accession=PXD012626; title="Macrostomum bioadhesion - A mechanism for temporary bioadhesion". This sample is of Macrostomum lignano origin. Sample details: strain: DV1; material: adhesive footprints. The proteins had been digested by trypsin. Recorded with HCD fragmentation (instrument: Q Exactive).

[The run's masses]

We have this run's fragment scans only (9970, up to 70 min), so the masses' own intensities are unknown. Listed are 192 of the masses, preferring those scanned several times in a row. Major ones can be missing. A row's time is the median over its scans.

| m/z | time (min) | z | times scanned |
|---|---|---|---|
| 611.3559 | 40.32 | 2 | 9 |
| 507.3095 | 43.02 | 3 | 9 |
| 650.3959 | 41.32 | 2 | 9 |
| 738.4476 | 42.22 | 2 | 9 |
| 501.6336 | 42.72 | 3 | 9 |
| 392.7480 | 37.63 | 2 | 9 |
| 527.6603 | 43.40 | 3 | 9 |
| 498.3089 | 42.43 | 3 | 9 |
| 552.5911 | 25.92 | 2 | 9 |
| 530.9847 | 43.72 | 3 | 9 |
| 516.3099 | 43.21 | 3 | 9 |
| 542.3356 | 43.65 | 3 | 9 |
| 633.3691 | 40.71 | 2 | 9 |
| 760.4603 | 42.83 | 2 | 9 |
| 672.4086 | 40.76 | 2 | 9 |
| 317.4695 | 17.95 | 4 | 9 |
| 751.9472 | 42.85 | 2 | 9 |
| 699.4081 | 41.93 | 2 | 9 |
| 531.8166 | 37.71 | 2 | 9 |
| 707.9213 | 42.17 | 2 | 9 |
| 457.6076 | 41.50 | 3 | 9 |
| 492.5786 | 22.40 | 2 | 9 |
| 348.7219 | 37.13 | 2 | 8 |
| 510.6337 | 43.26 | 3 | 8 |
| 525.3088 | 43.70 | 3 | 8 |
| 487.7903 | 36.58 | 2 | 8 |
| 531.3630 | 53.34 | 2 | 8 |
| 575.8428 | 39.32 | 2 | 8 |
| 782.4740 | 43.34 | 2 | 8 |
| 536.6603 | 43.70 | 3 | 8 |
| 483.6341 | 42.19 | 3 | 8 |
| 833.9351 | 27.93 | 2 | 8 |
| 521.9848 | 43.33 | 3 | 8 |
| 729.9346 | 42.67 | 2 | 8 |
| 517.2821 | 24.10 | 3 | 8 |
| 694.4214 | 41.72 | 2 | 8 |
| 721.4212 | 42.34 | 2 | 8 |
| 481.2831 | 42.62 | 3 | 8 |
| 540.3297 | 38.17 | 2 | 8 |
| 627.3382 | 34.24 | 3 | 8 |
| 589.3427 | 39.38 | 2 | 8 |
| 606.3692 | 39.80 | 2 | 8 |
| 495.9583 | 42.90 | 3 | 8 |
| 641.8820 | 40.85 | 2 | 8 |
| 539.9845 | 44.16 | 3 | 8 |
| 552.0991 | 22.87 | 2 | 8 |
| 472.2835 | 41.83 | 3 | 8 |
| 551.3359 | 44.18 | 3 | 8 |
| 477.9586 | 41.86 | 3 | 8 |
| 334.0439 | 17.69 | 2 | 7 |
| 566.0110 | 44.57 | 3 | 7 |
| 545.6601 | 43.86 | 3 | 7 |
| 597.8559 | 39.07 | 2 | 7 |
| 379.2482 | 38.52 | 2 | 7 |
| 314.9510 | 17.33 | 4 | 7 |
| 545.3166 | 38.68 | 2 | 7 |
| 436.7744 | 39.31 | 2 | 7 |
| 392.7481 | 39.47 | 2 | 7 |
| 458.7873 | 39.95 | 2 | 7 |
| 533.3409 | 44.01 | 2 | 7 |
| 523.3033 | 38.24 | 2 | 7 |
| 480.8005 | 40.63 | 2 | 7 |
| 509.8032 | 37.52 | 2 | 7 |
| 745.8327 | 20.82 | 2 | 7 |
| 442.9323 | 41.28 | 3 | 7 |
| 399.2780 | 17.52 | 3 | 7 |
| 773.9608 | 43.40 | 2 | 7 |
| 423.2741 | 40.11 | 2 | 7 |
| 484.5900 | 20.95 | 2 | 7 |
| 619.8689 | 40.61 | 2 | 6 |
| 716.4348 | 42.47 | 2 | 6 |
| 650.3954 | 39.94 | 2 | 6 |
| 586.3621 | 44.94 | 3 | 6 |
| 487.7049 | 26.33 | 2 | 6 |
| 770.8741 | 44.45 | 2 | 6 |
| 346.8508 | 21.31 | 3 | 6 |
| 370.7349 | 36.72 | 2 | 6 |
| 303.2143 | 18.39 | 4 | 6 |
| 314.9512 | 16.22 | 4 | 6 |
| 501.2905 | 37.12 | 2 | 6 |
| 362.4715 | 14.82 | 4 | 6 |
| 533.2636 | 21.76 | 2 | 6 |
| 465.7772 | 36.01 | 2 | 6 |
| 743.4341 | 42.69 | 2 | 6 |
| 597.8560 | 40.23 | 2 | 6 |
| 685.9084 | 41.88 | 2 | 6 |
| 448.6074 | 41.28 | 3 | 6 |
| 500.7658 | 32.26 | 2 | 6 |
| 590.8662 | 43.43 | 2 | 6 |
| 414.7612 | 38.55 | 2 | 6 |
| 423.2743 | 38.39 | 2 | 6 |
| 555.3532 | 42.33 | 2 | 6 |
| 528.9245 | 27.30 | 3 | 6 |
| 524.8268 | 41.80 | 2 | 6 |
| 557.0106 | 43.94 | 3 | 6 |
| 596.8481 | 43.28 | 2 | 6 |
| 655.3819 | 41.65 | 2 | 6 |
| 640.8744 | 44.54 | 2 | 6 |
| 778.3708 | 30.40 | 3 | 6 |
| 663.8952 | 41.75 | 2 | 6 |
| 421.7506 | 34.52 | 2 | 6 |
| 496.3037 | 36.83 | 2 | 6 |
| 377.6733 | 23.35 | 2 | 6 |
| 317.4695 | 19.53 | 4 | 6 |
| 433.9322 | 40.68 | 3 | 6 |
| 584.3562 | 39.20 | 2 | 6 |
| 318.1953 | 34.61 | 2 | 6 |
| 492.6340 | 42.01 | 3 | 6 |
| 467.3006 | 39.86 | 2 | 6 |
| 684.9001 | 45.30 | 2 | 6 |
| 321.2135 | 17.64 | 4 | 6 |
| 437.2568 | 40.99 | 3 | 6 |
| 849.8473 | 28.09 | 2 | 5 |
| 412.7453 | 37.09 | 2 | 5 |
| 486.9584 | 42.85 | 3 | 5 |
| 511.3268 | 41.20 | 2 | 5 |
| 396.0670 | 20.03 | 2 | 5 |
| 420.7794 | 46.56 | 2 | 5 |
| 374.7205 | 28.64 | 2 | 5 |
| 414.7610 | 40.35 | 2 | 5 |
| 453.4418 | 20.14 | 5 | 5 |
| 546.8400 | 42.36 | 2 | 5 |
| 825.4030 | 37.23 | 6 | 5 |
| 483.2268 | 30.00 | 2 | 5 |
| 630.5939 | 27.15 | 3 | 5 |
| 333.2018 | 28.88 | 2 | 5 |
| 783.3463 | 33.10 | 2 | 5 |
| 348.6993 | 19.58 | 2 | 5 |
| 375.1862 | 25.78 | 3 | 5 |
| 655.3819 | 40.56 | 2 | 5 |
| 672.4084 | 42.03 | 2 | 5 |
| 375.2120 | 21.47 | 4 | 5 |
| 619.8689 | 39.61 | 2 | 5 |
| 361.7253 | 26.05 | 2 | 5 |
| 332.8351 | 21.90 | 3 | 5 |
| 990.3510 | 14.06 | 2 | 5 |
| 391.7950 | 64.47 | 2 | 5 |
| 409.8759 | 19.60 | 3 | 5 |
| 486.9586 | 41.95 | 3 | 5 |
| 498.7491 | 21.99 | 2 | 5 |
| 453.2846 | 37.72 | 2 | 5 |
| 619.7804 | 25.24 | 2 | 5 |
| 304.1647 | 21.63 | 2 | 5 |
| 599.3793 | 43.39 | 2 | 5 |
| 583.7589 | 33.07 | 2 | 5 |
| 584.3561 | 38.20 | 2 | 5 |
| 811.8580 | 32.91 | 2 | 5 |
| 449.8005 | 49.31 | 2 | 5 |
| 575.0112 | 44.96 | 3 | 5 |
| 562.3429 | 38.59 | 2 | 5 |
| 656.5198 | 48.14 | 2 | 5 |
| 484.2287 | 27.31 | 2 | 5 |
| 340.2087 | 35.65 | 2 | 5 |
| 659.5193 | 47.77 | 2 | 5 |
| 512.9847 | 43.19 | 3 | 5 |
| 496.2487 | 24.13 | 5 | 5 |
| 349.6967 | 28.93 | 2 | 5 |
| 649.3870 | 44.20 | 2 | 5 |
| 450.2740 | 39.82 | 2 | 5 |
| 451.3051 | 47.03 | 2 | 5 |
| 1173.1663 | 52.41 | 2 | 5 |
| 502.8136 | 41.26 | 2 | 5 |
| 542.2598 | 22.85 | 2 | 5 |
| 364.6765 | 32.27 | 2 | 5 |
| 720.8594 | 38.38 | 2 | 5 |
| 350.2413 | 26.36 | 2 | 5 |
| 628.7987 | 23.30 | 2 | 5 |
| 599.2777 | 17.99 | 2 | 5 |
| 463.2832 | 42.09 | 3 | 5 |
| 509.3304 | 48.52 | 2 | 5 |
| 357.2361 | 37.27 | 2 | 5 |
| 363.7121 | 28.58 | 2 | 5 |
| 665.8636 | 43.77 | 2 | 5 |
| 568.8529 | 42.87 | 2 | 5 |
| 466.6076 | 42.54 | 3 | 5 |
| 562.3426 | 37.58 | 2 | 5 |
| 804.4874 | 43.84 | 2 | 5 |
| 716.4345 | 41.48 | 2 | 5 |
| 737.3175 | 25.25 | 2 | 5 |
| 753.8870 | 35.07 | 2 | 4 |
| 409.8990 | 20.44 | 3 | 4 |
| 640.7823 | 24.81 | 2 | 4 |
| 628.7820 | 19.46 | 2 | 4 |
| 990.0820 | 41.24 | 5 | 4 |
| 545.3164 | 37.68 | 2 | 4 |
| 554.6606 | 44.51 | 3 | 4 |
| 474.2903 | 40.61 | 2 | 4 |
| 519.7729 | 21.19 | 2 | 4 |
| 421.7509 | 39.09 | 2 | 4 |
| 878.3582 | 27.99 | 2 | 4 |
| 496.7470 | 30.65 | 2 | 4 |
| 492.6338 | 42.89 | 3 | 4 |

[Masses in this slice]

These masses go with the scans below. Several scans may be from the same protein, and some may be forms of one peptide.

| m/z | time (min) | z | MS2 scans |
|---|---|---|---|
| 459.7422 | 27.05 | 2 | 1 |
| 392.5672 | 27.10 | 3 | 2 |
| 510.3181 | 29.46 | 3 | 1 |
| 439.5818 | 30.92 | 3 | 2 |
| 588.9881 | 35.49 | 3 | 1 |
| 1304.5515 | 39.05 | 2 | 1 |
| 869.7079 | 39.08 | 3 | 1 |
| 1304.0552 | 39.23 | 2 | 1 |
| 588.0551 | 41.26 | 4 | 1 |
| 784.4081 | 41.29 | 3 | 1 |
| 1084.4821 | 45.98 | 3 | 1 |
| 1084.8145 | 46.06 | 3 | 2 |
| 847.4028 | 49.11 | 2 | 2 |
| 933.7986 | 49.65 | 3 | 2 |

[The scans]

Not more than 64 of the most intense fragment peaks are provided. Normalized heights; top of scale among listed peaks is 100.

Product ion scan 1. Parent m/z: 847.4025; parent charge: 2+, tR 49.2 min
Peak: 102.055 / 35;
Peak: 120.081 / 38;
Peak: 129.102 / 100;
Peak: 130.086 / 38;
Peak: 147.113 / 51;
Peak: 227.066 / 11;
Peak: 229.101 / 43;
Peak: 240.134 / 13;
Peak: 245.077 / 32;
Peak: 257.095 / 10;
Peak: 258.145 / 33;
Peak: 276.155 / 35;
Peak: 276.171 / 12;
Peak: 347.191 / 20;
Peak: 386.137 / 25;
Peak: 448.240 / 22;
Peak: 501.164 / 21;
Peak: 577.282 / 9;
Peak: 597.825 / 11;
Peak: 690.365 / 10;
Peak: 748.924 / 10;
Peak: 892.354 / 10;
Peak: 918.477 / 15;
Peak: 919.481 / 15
Interpreted peaks: y1 +K (147.113), y2 +E (276.155), y3 +A (347.191), y4 +T (448.240), y5 +E (577.282), y6 +L (690.365), y8 +DL (918.477), b2 +C[Pyro-carbamidomethyl]I (257.095), b3 +E (386.137), b4 +D (501.164), y1-H2O (129.102), y1-NH3 (130.086), y2-H2O (258.145), a2 (229.101), int ED-H2O (227.066), int ED (245.077), int FK (276.171), E immonium (102.055), F immonium (120.081), y8 isotope (919.481)
Top candidate: C[Pyro-carbamidomethyl]IEDFKDLLETAEK
Confidence in the match: more likely than not
From: VWFA domain-containing protein (BOX15_Mlig011403g2, A0A267FF17), if the peptide is right

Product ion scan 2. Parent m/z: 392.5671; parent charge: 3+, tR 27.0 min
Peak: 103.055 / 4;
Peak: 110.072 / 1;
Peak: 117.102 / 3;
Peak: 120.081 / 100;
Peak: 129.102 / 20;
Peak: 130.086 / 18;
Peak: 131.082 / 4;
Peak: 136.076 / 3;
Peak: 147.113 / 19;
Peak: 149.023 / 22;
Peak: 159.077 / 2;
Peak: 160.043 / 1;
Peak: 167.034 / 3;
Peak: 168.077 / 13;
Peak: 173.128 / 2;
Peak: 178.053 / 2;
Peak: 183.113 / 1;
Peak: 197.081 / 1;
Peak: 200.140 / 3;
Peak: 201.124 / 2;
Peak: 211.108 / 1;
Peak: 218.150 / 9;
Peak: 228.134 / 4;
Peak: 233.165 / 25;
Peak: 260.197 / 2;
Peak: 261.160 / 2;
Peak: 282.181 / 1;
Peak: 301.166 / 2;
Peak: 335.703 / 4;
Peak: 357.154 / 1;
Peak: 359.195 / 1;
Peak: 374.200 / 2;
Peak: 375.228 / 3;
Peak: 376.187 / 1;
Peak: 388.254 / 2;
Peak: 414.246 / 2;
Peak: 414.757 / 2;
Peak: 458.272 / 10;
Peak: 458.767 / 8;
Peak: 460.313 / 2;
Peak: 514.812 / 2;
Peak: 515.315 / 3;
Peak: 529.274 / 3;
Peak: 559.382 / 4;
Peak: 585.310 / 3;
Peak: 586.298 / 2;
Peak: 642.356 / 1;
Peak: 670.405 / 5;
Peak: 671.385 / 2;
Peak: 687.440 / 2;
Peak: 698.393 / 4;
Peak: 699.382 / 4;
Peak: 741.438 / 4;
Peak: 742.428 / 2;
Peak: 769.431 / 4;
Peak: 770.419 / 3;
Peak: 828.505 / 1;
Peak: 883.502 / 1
Interpreted peaks: y1 +K (147.113), y2 +A (218.150), y4 +GL (388.254), y8 (828.505), y8 2+ (414.757), y9 2+ +S (458.272), y10 2+ +L (514.812), b2 +FL (261.160), y1-H2O (129.102), y1-NH3 (130.086), y2-H2O (200.140), y2-NH3 (201.124), a2 (233.165), int SA-CO (131.082), int SA (159.077), int SAVR (414.246), F immonium (120.081), y10 2+ isotope (515.315)
Top candidate: FLSAVRNGLAK
Confidence in the match: highly likely
From: VWFA domain-containing protein (BOX15_Mlig011403g2, A0A267FF17)

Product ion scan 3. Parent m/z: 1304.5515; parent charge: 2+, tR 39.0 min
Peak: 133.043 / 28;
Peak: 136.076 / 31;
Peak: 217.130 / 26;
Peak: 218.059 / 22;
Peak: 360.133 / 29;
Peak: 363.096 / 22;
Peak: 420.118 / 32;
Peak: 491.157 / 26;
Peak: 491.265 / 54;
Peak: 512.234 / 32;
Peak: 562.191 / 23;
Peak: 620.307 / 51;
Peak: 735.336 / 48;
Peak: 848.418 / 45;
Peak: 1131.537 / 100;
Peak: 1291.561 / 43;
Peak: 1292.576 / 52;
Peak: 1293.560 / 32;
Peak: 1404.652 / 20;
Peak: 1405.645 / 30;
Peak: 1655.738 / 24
Interpreted peaks: y4 (491.265), y5 +E (620.307), y6 +D (735.336), y7 +I (848.418), y10 +PAD (1131.537), y11 +C[Carbamidomethyl] (1291.561), y12 +L (1404.652), b4 (360.133), b6 +SD (562.191), int GC[Carbamidomethyl] (218.059), int C[Carbamidomethyl]SD (363.096), int GC[Carbamidomethyl]SD (420.118), int PADID (512.234), C(cam) immonium (133.043), Y immonium (136.076), y12 isotope (1405.645)
Top candidate: AAGC[Carbamidomethyl]SDYEVSYLC[Carbamidomethyl]PADIDEC[Carbamidomethyl]ALK via the M+1 peak
Confidence in the match: highly likely
From: Uncharacterized protein (BOX15_Mlig002622g1, A0A267DXT7)

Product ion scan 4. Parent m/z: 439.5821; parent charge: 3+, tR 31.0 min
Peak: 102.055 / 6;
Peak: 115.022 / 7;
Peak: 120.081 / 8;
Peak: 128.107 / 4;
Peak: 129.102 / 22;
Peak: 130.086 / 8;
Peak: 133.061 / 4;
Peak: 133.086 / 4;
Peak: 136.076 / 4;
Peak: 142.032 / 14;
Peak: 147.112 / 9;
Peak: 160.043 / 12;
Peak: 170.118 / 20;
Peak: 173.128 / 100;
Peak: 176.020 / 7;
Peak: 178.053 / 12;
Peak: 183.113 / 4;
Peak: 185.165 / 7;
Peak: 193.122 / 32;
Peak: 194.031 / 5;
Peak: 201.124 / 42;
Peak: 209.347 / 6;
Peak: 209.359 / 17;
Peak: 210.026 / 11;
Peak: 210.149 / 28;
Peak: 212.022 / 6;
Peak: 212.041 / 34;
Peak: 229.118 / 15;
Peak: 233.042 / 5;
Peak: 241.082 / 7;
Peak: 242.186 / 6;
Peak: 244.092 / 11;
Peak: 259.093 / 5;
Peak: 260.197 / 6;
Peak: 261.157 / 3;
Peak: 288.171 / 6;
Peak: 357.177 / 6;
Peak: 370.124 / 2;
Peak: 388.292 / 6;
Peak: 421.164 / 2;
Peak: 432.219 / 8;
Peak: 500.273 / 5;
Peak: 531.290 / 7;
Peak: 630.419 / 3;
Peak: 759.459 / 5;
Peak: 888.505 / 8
Interpreted peaks: y1 +K (147.112), y2 +L (260.197), y3 +K (388.292), y5 +EL (630.419), y6 +E (759.459), y7 +E (888.505), b2 +SL (201.124), y1-H2O (129.102), y1-NH3 (130.086), y2-H2O (242.186), y8-H2O 2+ (500.273), b2-H2O (183.113), a2 (173.128), E immonium (102.055)
Top candidate: SLVEEEELKLK
Confidence in the match: almost certain
From: VWFA domain-containing protein (BOX15_Mlig011403g2, A0A267FF17)

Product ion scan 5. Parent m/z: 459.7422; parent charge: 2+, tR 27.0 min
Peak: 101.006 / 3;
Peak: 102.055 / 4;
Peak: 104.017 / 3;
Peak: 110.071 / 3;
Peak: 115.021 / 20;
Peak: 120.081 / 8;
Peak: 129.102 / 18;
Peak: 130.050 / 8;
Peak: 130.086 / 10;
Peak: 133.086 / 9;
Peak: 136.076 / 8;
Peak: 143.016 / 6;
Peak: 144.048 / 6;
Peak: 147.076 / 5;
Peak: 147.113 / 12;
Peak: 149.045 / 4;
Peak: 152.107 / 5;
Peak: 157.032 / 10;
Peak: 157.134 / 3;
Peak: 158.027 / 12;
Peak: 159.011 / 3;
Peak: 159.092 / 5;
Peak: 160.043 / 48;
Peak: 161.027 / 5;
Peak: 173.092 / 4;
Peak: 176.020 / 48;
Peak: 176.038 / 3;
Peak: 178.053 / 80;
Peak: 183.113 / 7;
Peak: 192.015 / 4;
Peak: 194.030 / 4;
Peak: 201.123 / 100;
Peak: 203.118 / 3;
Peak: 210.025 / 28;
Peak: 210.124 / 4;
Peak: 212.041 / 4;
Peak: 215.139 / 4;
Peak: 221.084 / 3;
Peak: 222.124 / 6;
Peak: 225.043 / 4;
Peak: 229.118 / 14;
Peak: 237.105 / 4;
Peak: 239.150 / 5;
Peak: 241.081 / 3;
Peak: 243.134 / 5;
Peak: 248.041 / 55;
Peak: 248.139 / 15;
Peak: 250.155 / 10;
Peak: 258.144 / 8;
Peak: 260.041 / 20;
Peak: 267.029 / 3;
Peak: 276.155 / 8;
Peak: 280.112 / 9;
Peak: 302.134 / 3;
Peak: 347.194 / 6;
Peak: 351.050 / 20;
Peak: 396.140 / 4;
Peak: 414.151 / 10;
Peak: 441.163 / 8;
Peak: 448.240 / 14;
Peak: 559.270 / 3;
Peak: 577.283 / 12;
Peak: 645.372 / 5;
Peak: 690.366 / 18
Interpreted peaks: y1 +K (147.113), y2 +E (276.155), y3 +A (347.194), y4 +T (448.240), y5 +E (577.283), y6 +L (690.366), b2 +DL (229.118), y1-H2O (129.102), y1-NH3 (130.086), y2-H2O (258.144), y5-H2O (559.270), a2 (201.123), int ETA (302.134), E immonium (102.055)
Top candidate: DLLETAEK
Confidence in the match: highly likely
From: VWFA domain-containing protein (BOX15_Mlig011403g2, A0A267FF17)

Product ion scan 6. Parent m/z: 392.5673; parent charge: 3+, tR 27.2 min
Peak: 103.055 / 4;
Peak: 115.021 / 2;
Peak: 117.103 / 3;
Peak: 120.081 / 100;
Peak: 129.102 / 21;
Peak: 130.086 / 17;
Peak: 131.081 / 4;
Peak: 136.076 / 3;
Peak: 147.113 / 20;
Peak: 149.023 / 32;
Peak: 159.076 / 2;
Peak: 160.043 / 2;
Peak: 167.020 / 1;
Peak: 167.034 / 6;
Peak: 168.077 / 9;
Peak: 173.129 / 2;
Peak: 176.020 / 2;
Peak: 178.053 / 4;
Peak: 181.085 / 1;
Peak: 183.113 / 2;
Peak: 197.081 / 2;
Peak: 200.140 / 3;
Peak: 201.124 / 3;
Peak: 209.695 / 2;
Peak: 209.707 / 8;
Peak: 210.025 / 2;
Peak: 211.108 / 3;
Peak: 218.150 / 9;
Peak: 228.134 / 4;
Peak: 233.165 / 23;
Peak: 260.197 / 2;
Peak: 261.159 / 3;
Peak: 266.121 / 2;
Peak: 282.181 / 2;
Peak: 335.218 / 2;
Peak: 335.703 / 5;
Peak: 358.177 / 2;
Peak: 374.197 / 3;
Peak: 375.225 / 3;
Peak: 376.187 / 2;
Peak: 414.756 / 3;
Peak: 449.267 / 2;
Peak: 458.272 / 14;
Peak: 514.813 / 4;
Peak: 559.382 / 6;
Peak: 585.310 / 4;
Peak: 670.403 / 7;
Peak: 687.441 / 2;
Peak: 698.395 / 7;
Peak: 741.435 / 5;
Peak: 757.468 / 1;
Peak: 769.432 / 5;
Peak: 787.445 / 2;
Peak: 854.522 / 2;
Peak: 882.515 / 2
Same precursor as scan 2 and at about the same time. Recurring here: scan 2's b2, y1, y2, y8 2+, y9 2+ and y10 2+.
Interpreted peaks: y1 +K (147.113), y2 +A (218.150), y7 (757.468), y8 2+ +A (414.756), y9 2+ +S (458.272), y10 2+ +L (514.813), b2 +FL (261.159), y1-H2O (129.102), y1-NH3 (130.086), y2-H2O (200.140), y2-NH3 (201.124), y9-H2O 2+ (449.267), a2 (233.165), int SA-CO (131.081), int SA (159.076), F immonium (120.081)
Top candidate: FLSAVRNGLAK
Confidence in the match: highly likely
From: VWFA domain-containing protein (BOX15_Mlig011403g2, A0A267FF17)

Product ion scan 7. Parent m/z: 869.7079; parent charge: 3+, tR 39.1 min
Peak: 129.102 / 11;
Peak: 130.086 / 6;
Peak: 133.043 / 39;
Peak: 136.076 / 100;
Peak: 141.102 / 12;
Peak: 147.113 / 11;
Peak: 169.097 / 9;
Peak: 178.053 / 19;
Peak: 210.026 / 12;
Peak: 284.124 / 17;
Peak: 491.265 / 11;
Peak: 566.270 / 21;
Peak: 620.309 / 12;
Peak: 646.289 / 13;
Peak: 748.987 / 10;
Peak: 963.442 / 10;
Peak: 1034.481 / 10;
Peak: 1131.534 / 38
Interpreted peaks: y1 +K (147.113), y4 +C[Carbamidomethyl]AL (491.265), y5 +E (620.309), y8 +DID (963.442), y9 +A (1034.481), y10 +P (1131.534), y10 2+ (566.270), y11 2+ +C[Carbamidomethyl] (646.289), y1-H2O (129.102), y1-NH3 (130.086), int PA-CO (141.102), int PA (169.097), int PAD (284.124), C(cam) immonium (133.043), Y immonium (136.076)
Top candidate: AAGC[Carbamidomethyl]SDYEVSYLC[Carbamidomethyl]PADIDEC[Carbamidomethyl]ALK
Confidence in the match: highly likely
From: Uncharacterized protein (BOX15_Mlig002622g1, A0A267DXT7)

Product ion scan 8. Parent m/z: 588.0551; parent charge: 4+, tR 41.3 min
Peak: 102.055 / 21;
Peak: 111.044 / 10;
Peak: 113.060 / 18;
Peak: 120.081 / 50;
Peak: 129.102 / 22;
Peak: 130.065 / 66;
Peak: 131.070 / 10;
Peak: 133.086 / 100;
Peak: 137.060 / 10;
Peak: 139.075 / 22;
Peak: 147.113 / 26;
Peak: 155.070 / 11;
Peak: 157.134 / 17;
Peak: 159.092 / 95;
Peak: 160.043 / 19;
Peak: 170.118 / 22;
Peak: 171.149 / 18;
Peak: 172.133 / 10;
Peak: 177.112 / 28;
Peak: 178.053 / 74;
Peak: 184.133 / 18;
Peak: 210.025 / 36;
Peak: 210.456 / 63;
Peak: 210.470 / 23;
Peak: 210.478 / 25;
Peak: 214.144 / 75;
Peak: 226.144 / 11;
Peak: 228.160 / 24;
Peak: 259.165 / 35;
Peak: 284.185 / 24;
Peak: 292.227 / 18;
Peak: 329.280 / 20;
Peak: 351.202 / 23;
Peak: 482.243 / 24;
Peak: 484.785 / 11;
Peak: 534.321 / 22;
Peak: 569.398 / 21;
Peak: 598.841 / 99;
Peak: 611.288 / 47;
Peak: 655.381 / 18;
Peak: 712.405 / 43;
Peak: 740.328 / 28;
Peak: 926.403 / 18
Interpreted peaks: y1 +K (147.113), y3 +GF (351.202), y4 +M (482.243), y5 +E (611.288), y6 +E (740.328), y7 +W (926.403), b8 2+ (484.785), b9 2+ +V (534.321), b10 2+ +E (598.841), b11 2+ +I (655.381), b12 2+ +N (712.405), y1-H2O (129.102), E immonium (102.055), F immonium (120.081), W immonium (159.092)
Top candidate: IRDLLSRNVEINWEEMGFK
Confidence in the match: almost certain
From: VWFA domain-containing protein (BOX15_Mlig011403g2, A0A267FF17)

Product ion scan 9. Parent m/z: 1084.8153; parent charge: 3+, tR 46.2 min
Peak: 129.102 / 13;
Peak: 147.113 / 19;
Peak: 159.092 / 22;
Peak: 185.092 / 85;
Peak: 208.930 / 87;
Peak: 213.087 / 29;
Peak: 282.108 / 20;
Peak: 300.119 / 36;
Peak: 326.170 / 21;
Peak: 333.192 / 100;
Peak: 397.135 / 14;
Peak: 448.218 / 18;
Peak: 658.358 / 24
Interpreted peaks: y1 +K (147.113), y2 +W (333.192), y3 +D (448.218), y5 +PI (658.358), b2 +DP (213.087), b3 +S (300.119), y1-H2O (129.102), b3-H2O (282.108), b4-H2O (397.135), a2 (185.092), int PID (326.170), W immonium (159.092)
Top candidate: DPSDGDNENINFARVVC[Carbamidomethyl]SEIC[Carbamidomethyl]NSPIDWK via the M+1 peak
Confidence in the match: about even
From: Uncharacterized protein (BOX15_Mlig002622g1, A0A267DXT7), if the peptide is right

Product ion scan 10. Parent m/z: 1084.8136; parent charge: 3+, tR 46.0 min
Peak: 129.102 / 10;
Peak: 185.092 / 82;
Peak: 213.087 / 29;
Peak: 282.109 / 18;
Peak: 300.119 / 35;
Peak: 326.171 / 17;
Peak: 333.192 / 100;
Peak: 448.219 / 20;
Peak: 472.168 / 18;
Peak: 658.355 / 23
Interpreted peaks: y2 +WK (333.192), y3 +D (448.219), y5 +PI (658.355), b2 +DP (213.087), b3 +S (300.119), b5 +DG (472.168), y1-H2O (129.102), b3-H2O (282.109), a2 (185.092), int PID (326.171)
Top candidate: DPSDGDNENINFARVVC[Carbamidomethyl]SEIC[Carbamidomethyl]NSPIDWK via the M+1 peak
Confidence in the match: less likely
Alternatives: DPSDGDNEN[Deamidated]INFARVVC[Carbamidomethyl]SEIC[Carbamidomethyl]NSPIDWK [less likely]; DPSDGDN[Deamidated]ENINFARVVC[Carbamidomethyl]SEIC[Carbamidomethyl]NSPIDWK [less likely]; DPSDGDNENIN[Deamidated]FARVVC[Carbamidomethyl]SEIC[Carbamidomethyl]NSPIDWK [less likely]
Either deamidation, or the instrument picked a heavier isotope.
From: Uncharacterized protein (BOX15_Mlig002622g1, A0A267DXT7), if the peptide is right

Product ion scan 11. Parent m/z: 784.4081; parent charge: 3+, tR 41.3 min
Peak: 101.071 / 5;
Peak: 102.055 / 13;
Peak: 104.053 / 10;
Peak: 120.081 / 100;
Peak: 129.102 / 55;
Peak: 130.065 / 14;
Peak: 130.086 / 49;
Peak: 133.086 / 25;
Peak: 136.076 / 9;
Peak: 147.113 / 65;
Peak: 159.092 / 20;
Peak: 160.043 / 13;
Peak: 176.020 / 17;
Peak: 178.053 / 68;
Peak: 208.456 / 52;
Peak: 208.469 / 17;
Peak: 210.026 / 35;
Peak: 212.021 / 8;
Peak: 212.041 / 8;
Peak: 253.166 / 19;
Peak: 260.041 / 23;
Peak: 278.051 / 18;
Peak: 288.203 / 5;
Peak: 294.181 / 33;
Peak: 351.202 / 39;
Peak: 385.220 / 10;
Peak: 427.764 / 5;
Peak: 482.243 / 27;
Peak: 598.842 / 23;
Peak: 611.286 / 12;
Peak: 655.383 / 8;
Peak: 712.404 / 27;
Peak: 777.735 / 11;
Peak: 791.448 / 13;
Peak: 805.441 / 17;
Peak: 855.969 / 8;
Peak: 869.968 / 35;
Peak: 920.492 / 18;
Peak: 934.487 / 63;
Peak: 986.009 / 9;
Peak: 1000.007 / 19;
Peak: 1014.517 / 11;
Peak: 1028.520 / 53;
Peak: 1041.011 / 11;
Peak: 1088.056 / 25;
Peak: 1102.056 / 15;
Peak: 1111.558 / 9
Interpreted peaks: y1 +K (147.113), y2 +F (294.181), y3 +G (351.202), y4 +M (482.243), y5 +E (611.286), b3 +IRD (385.220), b7 2+ (427.764), b10 2+ +NVE (598.842), b11 2+ +I (655.383), b12 2+ +N (712.404), b13 2+ +W (805.441), b14 2+ +E (869.968), b15 2+ +E (934.487), b16 2+ +M (1000.007), b17 2+ +G (1028.520), b18 2+ +F (1102.056), y1-H2O (129.102), y1-NH3 (130.086), b2-NH3 (253.166), precursor-H2O 3+ (777.735), E immonium (102.055), M immonium (104.053), F immonium (120.081), W immonium (159.092)
Top candidate: IRDLLSRNVEINWEEMGFK via the M+2 peak
Confidence in the match: almost certain
From: VWFA domain-containing protein (BOX15_Mlig011403g2, A0A267FF17)

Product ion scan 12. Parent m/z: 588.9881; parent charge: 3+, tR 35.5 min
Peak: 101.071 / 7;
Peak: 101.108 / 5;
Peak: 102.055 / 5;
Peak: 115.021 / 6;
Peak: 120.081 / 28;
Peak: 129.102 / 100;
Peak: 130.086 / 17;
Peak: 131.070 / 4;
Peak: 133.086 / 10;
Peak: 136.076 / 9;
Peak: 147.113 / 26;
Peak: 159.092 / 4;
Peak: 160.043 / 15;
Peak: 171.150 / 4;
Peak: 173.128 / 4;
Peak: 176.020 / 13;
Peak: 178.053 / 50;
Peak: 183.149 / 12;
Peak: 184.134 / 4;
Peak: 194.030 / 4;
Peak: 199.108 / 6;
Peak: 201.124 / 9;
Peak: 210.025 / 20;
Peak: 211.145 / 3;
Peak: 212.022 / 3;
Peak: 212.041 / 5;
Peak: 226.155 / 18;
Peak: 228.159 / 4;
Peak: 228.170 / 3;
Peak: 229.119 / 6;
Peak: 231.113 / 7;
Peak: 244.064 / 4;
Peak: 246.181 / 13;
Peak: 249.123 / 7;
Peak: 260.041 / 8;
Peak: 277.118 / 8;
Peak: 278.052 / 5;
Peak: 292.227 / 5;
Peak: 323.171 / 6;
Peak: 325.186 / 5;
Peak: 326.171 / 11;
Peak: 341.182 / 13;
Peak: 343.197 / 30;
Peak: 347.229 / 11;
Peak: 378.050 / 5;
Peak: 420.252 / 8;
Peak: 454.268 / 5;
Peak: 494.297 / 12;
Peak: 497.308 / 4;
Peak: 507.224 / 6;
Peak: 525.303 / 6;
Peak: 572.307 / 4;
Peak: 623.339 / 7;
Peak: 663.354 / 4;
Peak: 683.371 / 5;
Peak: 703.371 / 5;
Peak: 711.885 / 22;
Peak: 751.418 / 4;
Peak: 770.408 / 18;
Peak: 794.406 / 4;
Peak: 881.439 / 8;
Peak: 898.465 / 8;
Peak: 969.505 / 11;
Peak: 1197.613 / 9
Interpreted peaks: y1 +K (147.113), y2 +V (246.181), y3 +T (347.229), y4 +F (494.297), y5 +E (623.339), y6 +F (770.408), y7 +Q (898.465), y8 +A (969.505), y10 +DL (1197.613), y11 2+ +K (663.354), y12 2+ +P (711.885), b2 +KV (228.170), b3 +D (343.197), b6 +PKD (683.371), y1-H2O (129.102), y1-NH3 (130.086), y7-NH3 (881.439), y12-NH3 2+ (703.371), b2-NH3 (211.145), b3-H2O (325.186), b3-NH3 (326.171), a1 (101.108), int DPK (341.182), int PKDL (454.268), int PKDLA (525.303), Q immonium (101.071), E immonium (102.055), F immonium (120.081)
Top candidate: KVDPKDLAQFEFTVK
Confidence in the match: almost certain
From: VWFA domain-containing protein (BOX15_Mlig011403g2, A0A267FF17)

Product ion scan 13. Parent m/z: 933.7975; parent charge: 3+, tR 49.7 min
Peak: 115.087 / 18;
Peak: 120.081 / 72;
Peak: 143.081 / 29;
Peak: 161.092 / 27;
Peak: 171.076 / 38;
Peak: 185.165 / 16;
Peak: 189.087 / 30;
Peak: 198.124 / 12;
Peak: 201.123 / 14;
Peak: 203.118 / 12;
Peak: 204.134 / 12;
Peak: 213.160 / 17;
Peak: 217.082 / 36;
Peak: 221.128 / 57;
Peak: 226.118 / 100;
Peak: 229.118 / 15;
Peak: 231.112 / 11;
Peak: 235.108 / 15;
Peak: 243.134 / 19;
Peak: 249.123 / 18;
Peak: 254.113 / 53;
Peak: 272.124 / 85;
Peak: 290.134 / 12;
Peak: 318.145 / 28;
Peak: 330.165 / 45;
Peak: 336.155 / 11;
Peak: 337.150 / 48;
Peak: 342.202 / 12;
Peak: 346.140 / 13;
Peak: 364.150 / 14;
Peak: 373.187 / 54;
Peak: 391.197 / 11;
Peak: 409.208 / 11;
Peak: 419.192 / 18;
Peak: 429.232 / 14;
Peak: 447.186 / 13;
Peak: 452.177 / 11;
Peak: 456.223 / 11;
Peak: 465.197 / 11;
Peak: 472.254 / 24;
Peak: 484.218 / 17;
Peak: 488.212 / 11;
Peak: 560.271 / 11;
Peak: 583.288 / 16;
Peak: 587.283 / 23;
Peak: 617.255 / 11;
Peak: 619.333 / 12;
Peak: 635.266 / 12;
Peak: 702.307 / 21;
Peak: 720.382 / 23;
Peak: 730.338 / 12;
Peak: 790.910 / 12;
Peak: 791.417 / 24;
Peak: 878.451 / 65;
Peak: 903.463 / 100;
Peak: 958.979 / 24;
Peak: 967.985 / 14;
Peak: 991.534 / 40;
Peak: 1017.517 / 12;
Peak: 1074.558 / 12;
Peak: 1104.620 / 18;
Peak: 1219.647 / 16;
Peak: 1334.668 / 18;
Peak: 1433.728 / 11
Interpreted peaks: y2 +GK (204.134), y5 +C[Carbamidomethyl]RV (619.333), y6 +T (720.382), y7 +A (791.417), y8 +S (878.451), y9 +I (991.534), y10 +I (1104.620), y11 +D (1219.647), y12 +D (1334.668), y13 +V (1433.728), y14 2+ +F (790.910), y16 2+ +PQ (903.463), y17 2+ +E (967.985), y18 2+ +V (1017.517), b2 +TS (189.087), b3 +T (290.134), y17-H2O 2+ (958.979), b2-H2O (171.076), b3-H2O (272.124), b4-H2O (419.192), b6-H2O (635.266), a2 (161.092), int LV-CO (185.165), int PQ-CO (198.124), int IS (201.123), int LV (213.160), int SE (217.082), int TF-CO (221.128), int PQ (226.118), int VE (229.118), int TF-H2O (231.112), int FS (235.108), int EL (243.134), int TF (249.123), int STF-H2O (318.145), int SEL (330.165), int STF (336.155), int ELV (342.202), int FSE-H2O (346.140), int FSE (364.150), int PQF (373.187), int SELV (429.232), int TFSE (465.197), int PQFV (472.254), int PQFVD (587.283), int PQFVDD (702.307), F immonium (120.081)
Top candidate: TSTFSELVEPQFVDDIISATC[Carbamidomethyl]RVGK
Confidence in the match: almost certain
From: VWFA domain-containing protein (BOX15_Mlig011403g2, A0A267FF17)

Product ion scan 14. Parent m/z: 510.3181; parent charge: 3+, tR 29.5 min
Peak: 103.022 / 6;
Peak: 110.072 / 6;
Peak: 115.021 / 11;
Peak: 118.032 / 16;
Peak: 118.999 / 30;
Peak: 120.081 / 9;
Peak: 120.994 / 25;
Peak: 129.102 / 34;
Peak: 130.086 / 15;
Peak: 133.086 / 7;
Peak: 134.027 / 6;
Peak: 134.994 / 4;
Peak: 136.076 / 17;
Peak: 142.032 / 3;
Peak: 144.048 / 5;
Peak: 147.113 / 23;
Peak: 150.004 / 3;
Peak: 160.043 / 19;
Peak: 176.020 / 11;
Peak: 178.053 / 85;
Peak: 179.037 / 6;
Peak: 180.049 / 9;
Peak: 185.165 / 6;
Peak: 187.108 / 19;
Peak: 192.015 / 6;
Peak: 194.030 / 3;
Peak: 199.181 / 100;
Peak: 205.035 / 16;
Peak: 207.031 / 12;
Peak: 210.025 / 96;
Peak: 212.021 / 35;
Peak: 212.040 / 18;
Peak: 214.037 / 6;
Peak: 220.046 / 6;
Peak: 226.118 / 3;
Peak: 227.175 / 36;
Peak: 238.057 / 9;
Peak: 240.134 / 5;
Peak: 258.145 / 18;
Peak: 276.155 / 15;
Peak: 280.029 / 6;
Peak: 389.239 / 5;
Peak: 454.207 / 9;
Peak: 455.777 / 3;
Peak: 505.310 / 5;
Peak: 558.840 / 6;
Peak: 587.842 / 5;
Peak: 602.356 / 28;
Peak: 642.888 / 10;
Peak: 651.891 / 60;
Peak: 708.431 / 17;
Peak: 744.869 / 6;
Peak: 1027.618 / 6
Interpreted peaks: y1 +K (147.113), y2 +E (276.155), y3 +I (389.239), y10 2+ (558.840), y11 2+ +S (602.356), y12 2+ +V (651.891), y13 2+ +L (708.431), b2 +LL (227.175), y1-H2O (129.102), y1-NH3 (130.086), y2-H2O (258.145), y12-H2O 2+ (642.888), a2 (199.181)
Top candidate: LLVSGLVRSSKIEK
Confidence in the match: almost certain
From: VWFA domain-containing protein (BOX15_Mlig011403g2, A0A267FF17)

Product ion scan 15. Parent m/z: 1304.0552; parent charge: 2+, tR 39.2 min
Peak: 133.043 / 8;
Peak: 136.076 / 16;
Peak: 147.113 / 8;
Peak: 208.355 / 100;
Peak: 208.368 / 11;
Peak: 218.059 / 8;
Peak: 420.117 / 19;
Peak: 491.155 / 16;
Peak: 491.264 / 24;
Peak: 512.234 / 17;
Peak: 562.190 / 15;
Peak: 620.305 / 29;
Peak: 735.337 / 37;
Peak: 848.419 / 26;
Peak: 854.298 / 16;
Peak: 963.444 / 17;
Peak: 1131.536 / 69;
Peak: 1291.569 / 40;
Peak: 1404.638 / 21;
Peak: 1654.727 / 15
Same neutral mass as scan 7, in a different charge state and at about the same time. Shared peaks include scan 7's y1, y4, y5, y8 and y10.
Interpreted peaks: y1 +K (147.113), y4 +C[Carbamidomethyl]AL (491.264), y5 +E (620.305), y6 +D (735.337), y7 +I (848.419), y8 +D (963.444), y10 +PA (1131.536), y11 +C[Carbamidomethyl] (1291.569), y12 +L (1404.638), y14 +SY (1654.727), b6 (562.190), b8 +YE (854.298), int GC[Carbamidomethyl] (218.059), int GC[Carbamidomethyl]SD (420.117), int PADID (512.234), C(cam) immonium (133.043), Y immonium (136.076)
Top candidate: AAGC[Carbamidomethyl]SDYEVSYLC[Carbamidomethyl]PADIDEC[Carbamidomethyl]ALK
Confidence in the match: almost certain
From: Uncharacterized protein (BOX15_Mlig002622g1, A0A267DXT7)

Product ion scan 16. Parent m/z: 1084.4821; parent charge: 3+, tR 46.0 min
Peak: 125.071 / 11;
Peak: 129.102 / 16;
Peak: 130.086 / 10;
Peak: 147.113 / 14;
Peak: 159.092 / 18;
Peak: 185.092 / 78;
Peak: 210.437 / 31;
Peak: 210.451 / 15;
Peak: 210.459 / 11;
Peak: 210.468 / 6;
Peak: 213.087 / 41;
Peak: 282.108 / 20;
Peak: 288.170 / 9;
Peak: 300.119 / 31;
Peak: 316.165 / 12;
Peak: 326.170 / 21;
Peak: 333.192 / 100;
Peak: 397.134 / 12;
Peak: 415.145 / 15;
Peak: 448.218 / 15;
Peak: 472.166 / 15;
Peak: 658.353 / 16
Interpreted peaks: y1 +K (147.113), y2 +W (333.192), y3 +D (448.218), y5 +PI (658.353), b2 +DP (213.087), b3 +S (300.119), b4 +D (415.145), b5 +G (472.166), y1-H2O (129.102), y1-NH3 (130.086), y2-NH3 (316.165), b3-H2O (282.108), b4-H2O (397.134), a2 (185.092), int PID (326.170), W immonium (159.092)
Top candidate: DPSDGDNENINFARVVC[Carbamidomethyl]SEIC[Carbamidomethyl]NSPIDWK
Confidence in the match: highly likely
From: Uncharacterized protein (BOX15_Mlig002622g1, A0A267DXT7)

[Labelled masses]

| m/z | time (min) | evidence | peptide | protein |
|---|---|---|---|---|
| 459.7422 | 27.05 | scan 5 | DLLETAEK | VWFA domain-containing protein (A0A267FF17) |
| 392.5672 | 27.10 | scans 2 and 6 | FLSAVRNGLAK | VWFA domain-containing protein (A0A267FF17) |
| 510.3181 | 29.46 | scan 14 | LLVSGLVRSSKIEK | VWFA domain-containing protein (A0A267FF17) |
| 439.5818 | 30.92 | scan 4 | SLVEEEELKLK | VWFA domain-containing protein (A0A267FF17) |
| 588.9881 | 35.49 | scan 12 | KVDPKDLAQFEFTVK | VWFA domain-containing protein (A0A267FF17) |
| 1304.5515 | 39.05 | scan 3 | AAGC[Carbamidomethyl]SDYEVSYLC[Carbamidomethyl]PADIDEC[Carbamidomethyl]ALK via the M+1 peak | Uncharacterized protein (A0A267DXT7) |
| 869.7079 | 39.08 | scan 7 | AAGC[Carbamidomethyl]SDYEVSYLC[Carbamidomethyl]PADIDEC[Carbamidomethyl]ALK | Uncharacterized protein (A0A267DXT7) |
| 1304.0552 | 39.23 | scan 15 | AAGC[Carbamidomethyl]SDYEVSYLC[Carbamidomethyl]PADIDEC[Carbamidomethyl]ALK | Uncharacterized protein (A0A267DXT7) |
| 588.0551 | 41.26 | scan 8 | IRDLLSRNVEINWEEMGFK | VWFA domain-containing protein (A0A267FF17) |
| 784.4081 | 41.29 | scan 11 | IRDLLSRNVEINWEEMGFK via the M+2 peak | VWFA domain-containing protein (A0A267FF17) |
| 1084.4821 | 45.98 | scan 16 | DPSDGDNENINFARVVC[Carbamidomethyl]SEIC[Carbamidomethyl]NSPIDWK | Uncharacterized protein (A0A267DXT7) |
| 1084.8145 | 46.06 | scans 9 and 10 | DPSDGDNENINFARVVC[Carbamidomethyl]SEIC[Carbamidomethyl]NSPIDWK via the M+1 peak (uncertain) | Uncharacterized protein (A0A267DXT7), if the peptide is right |
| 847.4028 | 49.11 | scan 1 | C[Pyro-carbamidomethyl]IEDFKDLLETAEK (uncertain) | VWFA domain-containing protein (A0A267FF17), if the peptide is right |
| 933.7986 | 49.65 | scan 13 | TSTFSELVEPQFVDDIISATC[Carbamidomethyl]RVGK | VWFA domain-containing protein (A0A267FF17) |

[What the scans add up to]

- Scans 2, 4, 5, 6, 8, 11, 12, 13 and 14: 7 peptides of VWFA domain-containing protein (BOX15_Mlig011403g2, A0A267FF17). These scans cover residues 1119-1143, 1157-1190, 1207-1217, 1235-1248, 1251-1261 and 1371-1378 of its 1513 residues. Scan 1 may belong here too.
- Scans 3, 7, 15 and 16: 2 peptides of Uncharacterized protein (BOX15_Mlig002622g1, A0A267DXT7). These scans cover residues 26-53 and 88-110 of its 1485 residues. Scans 9 and 10 may belong here too.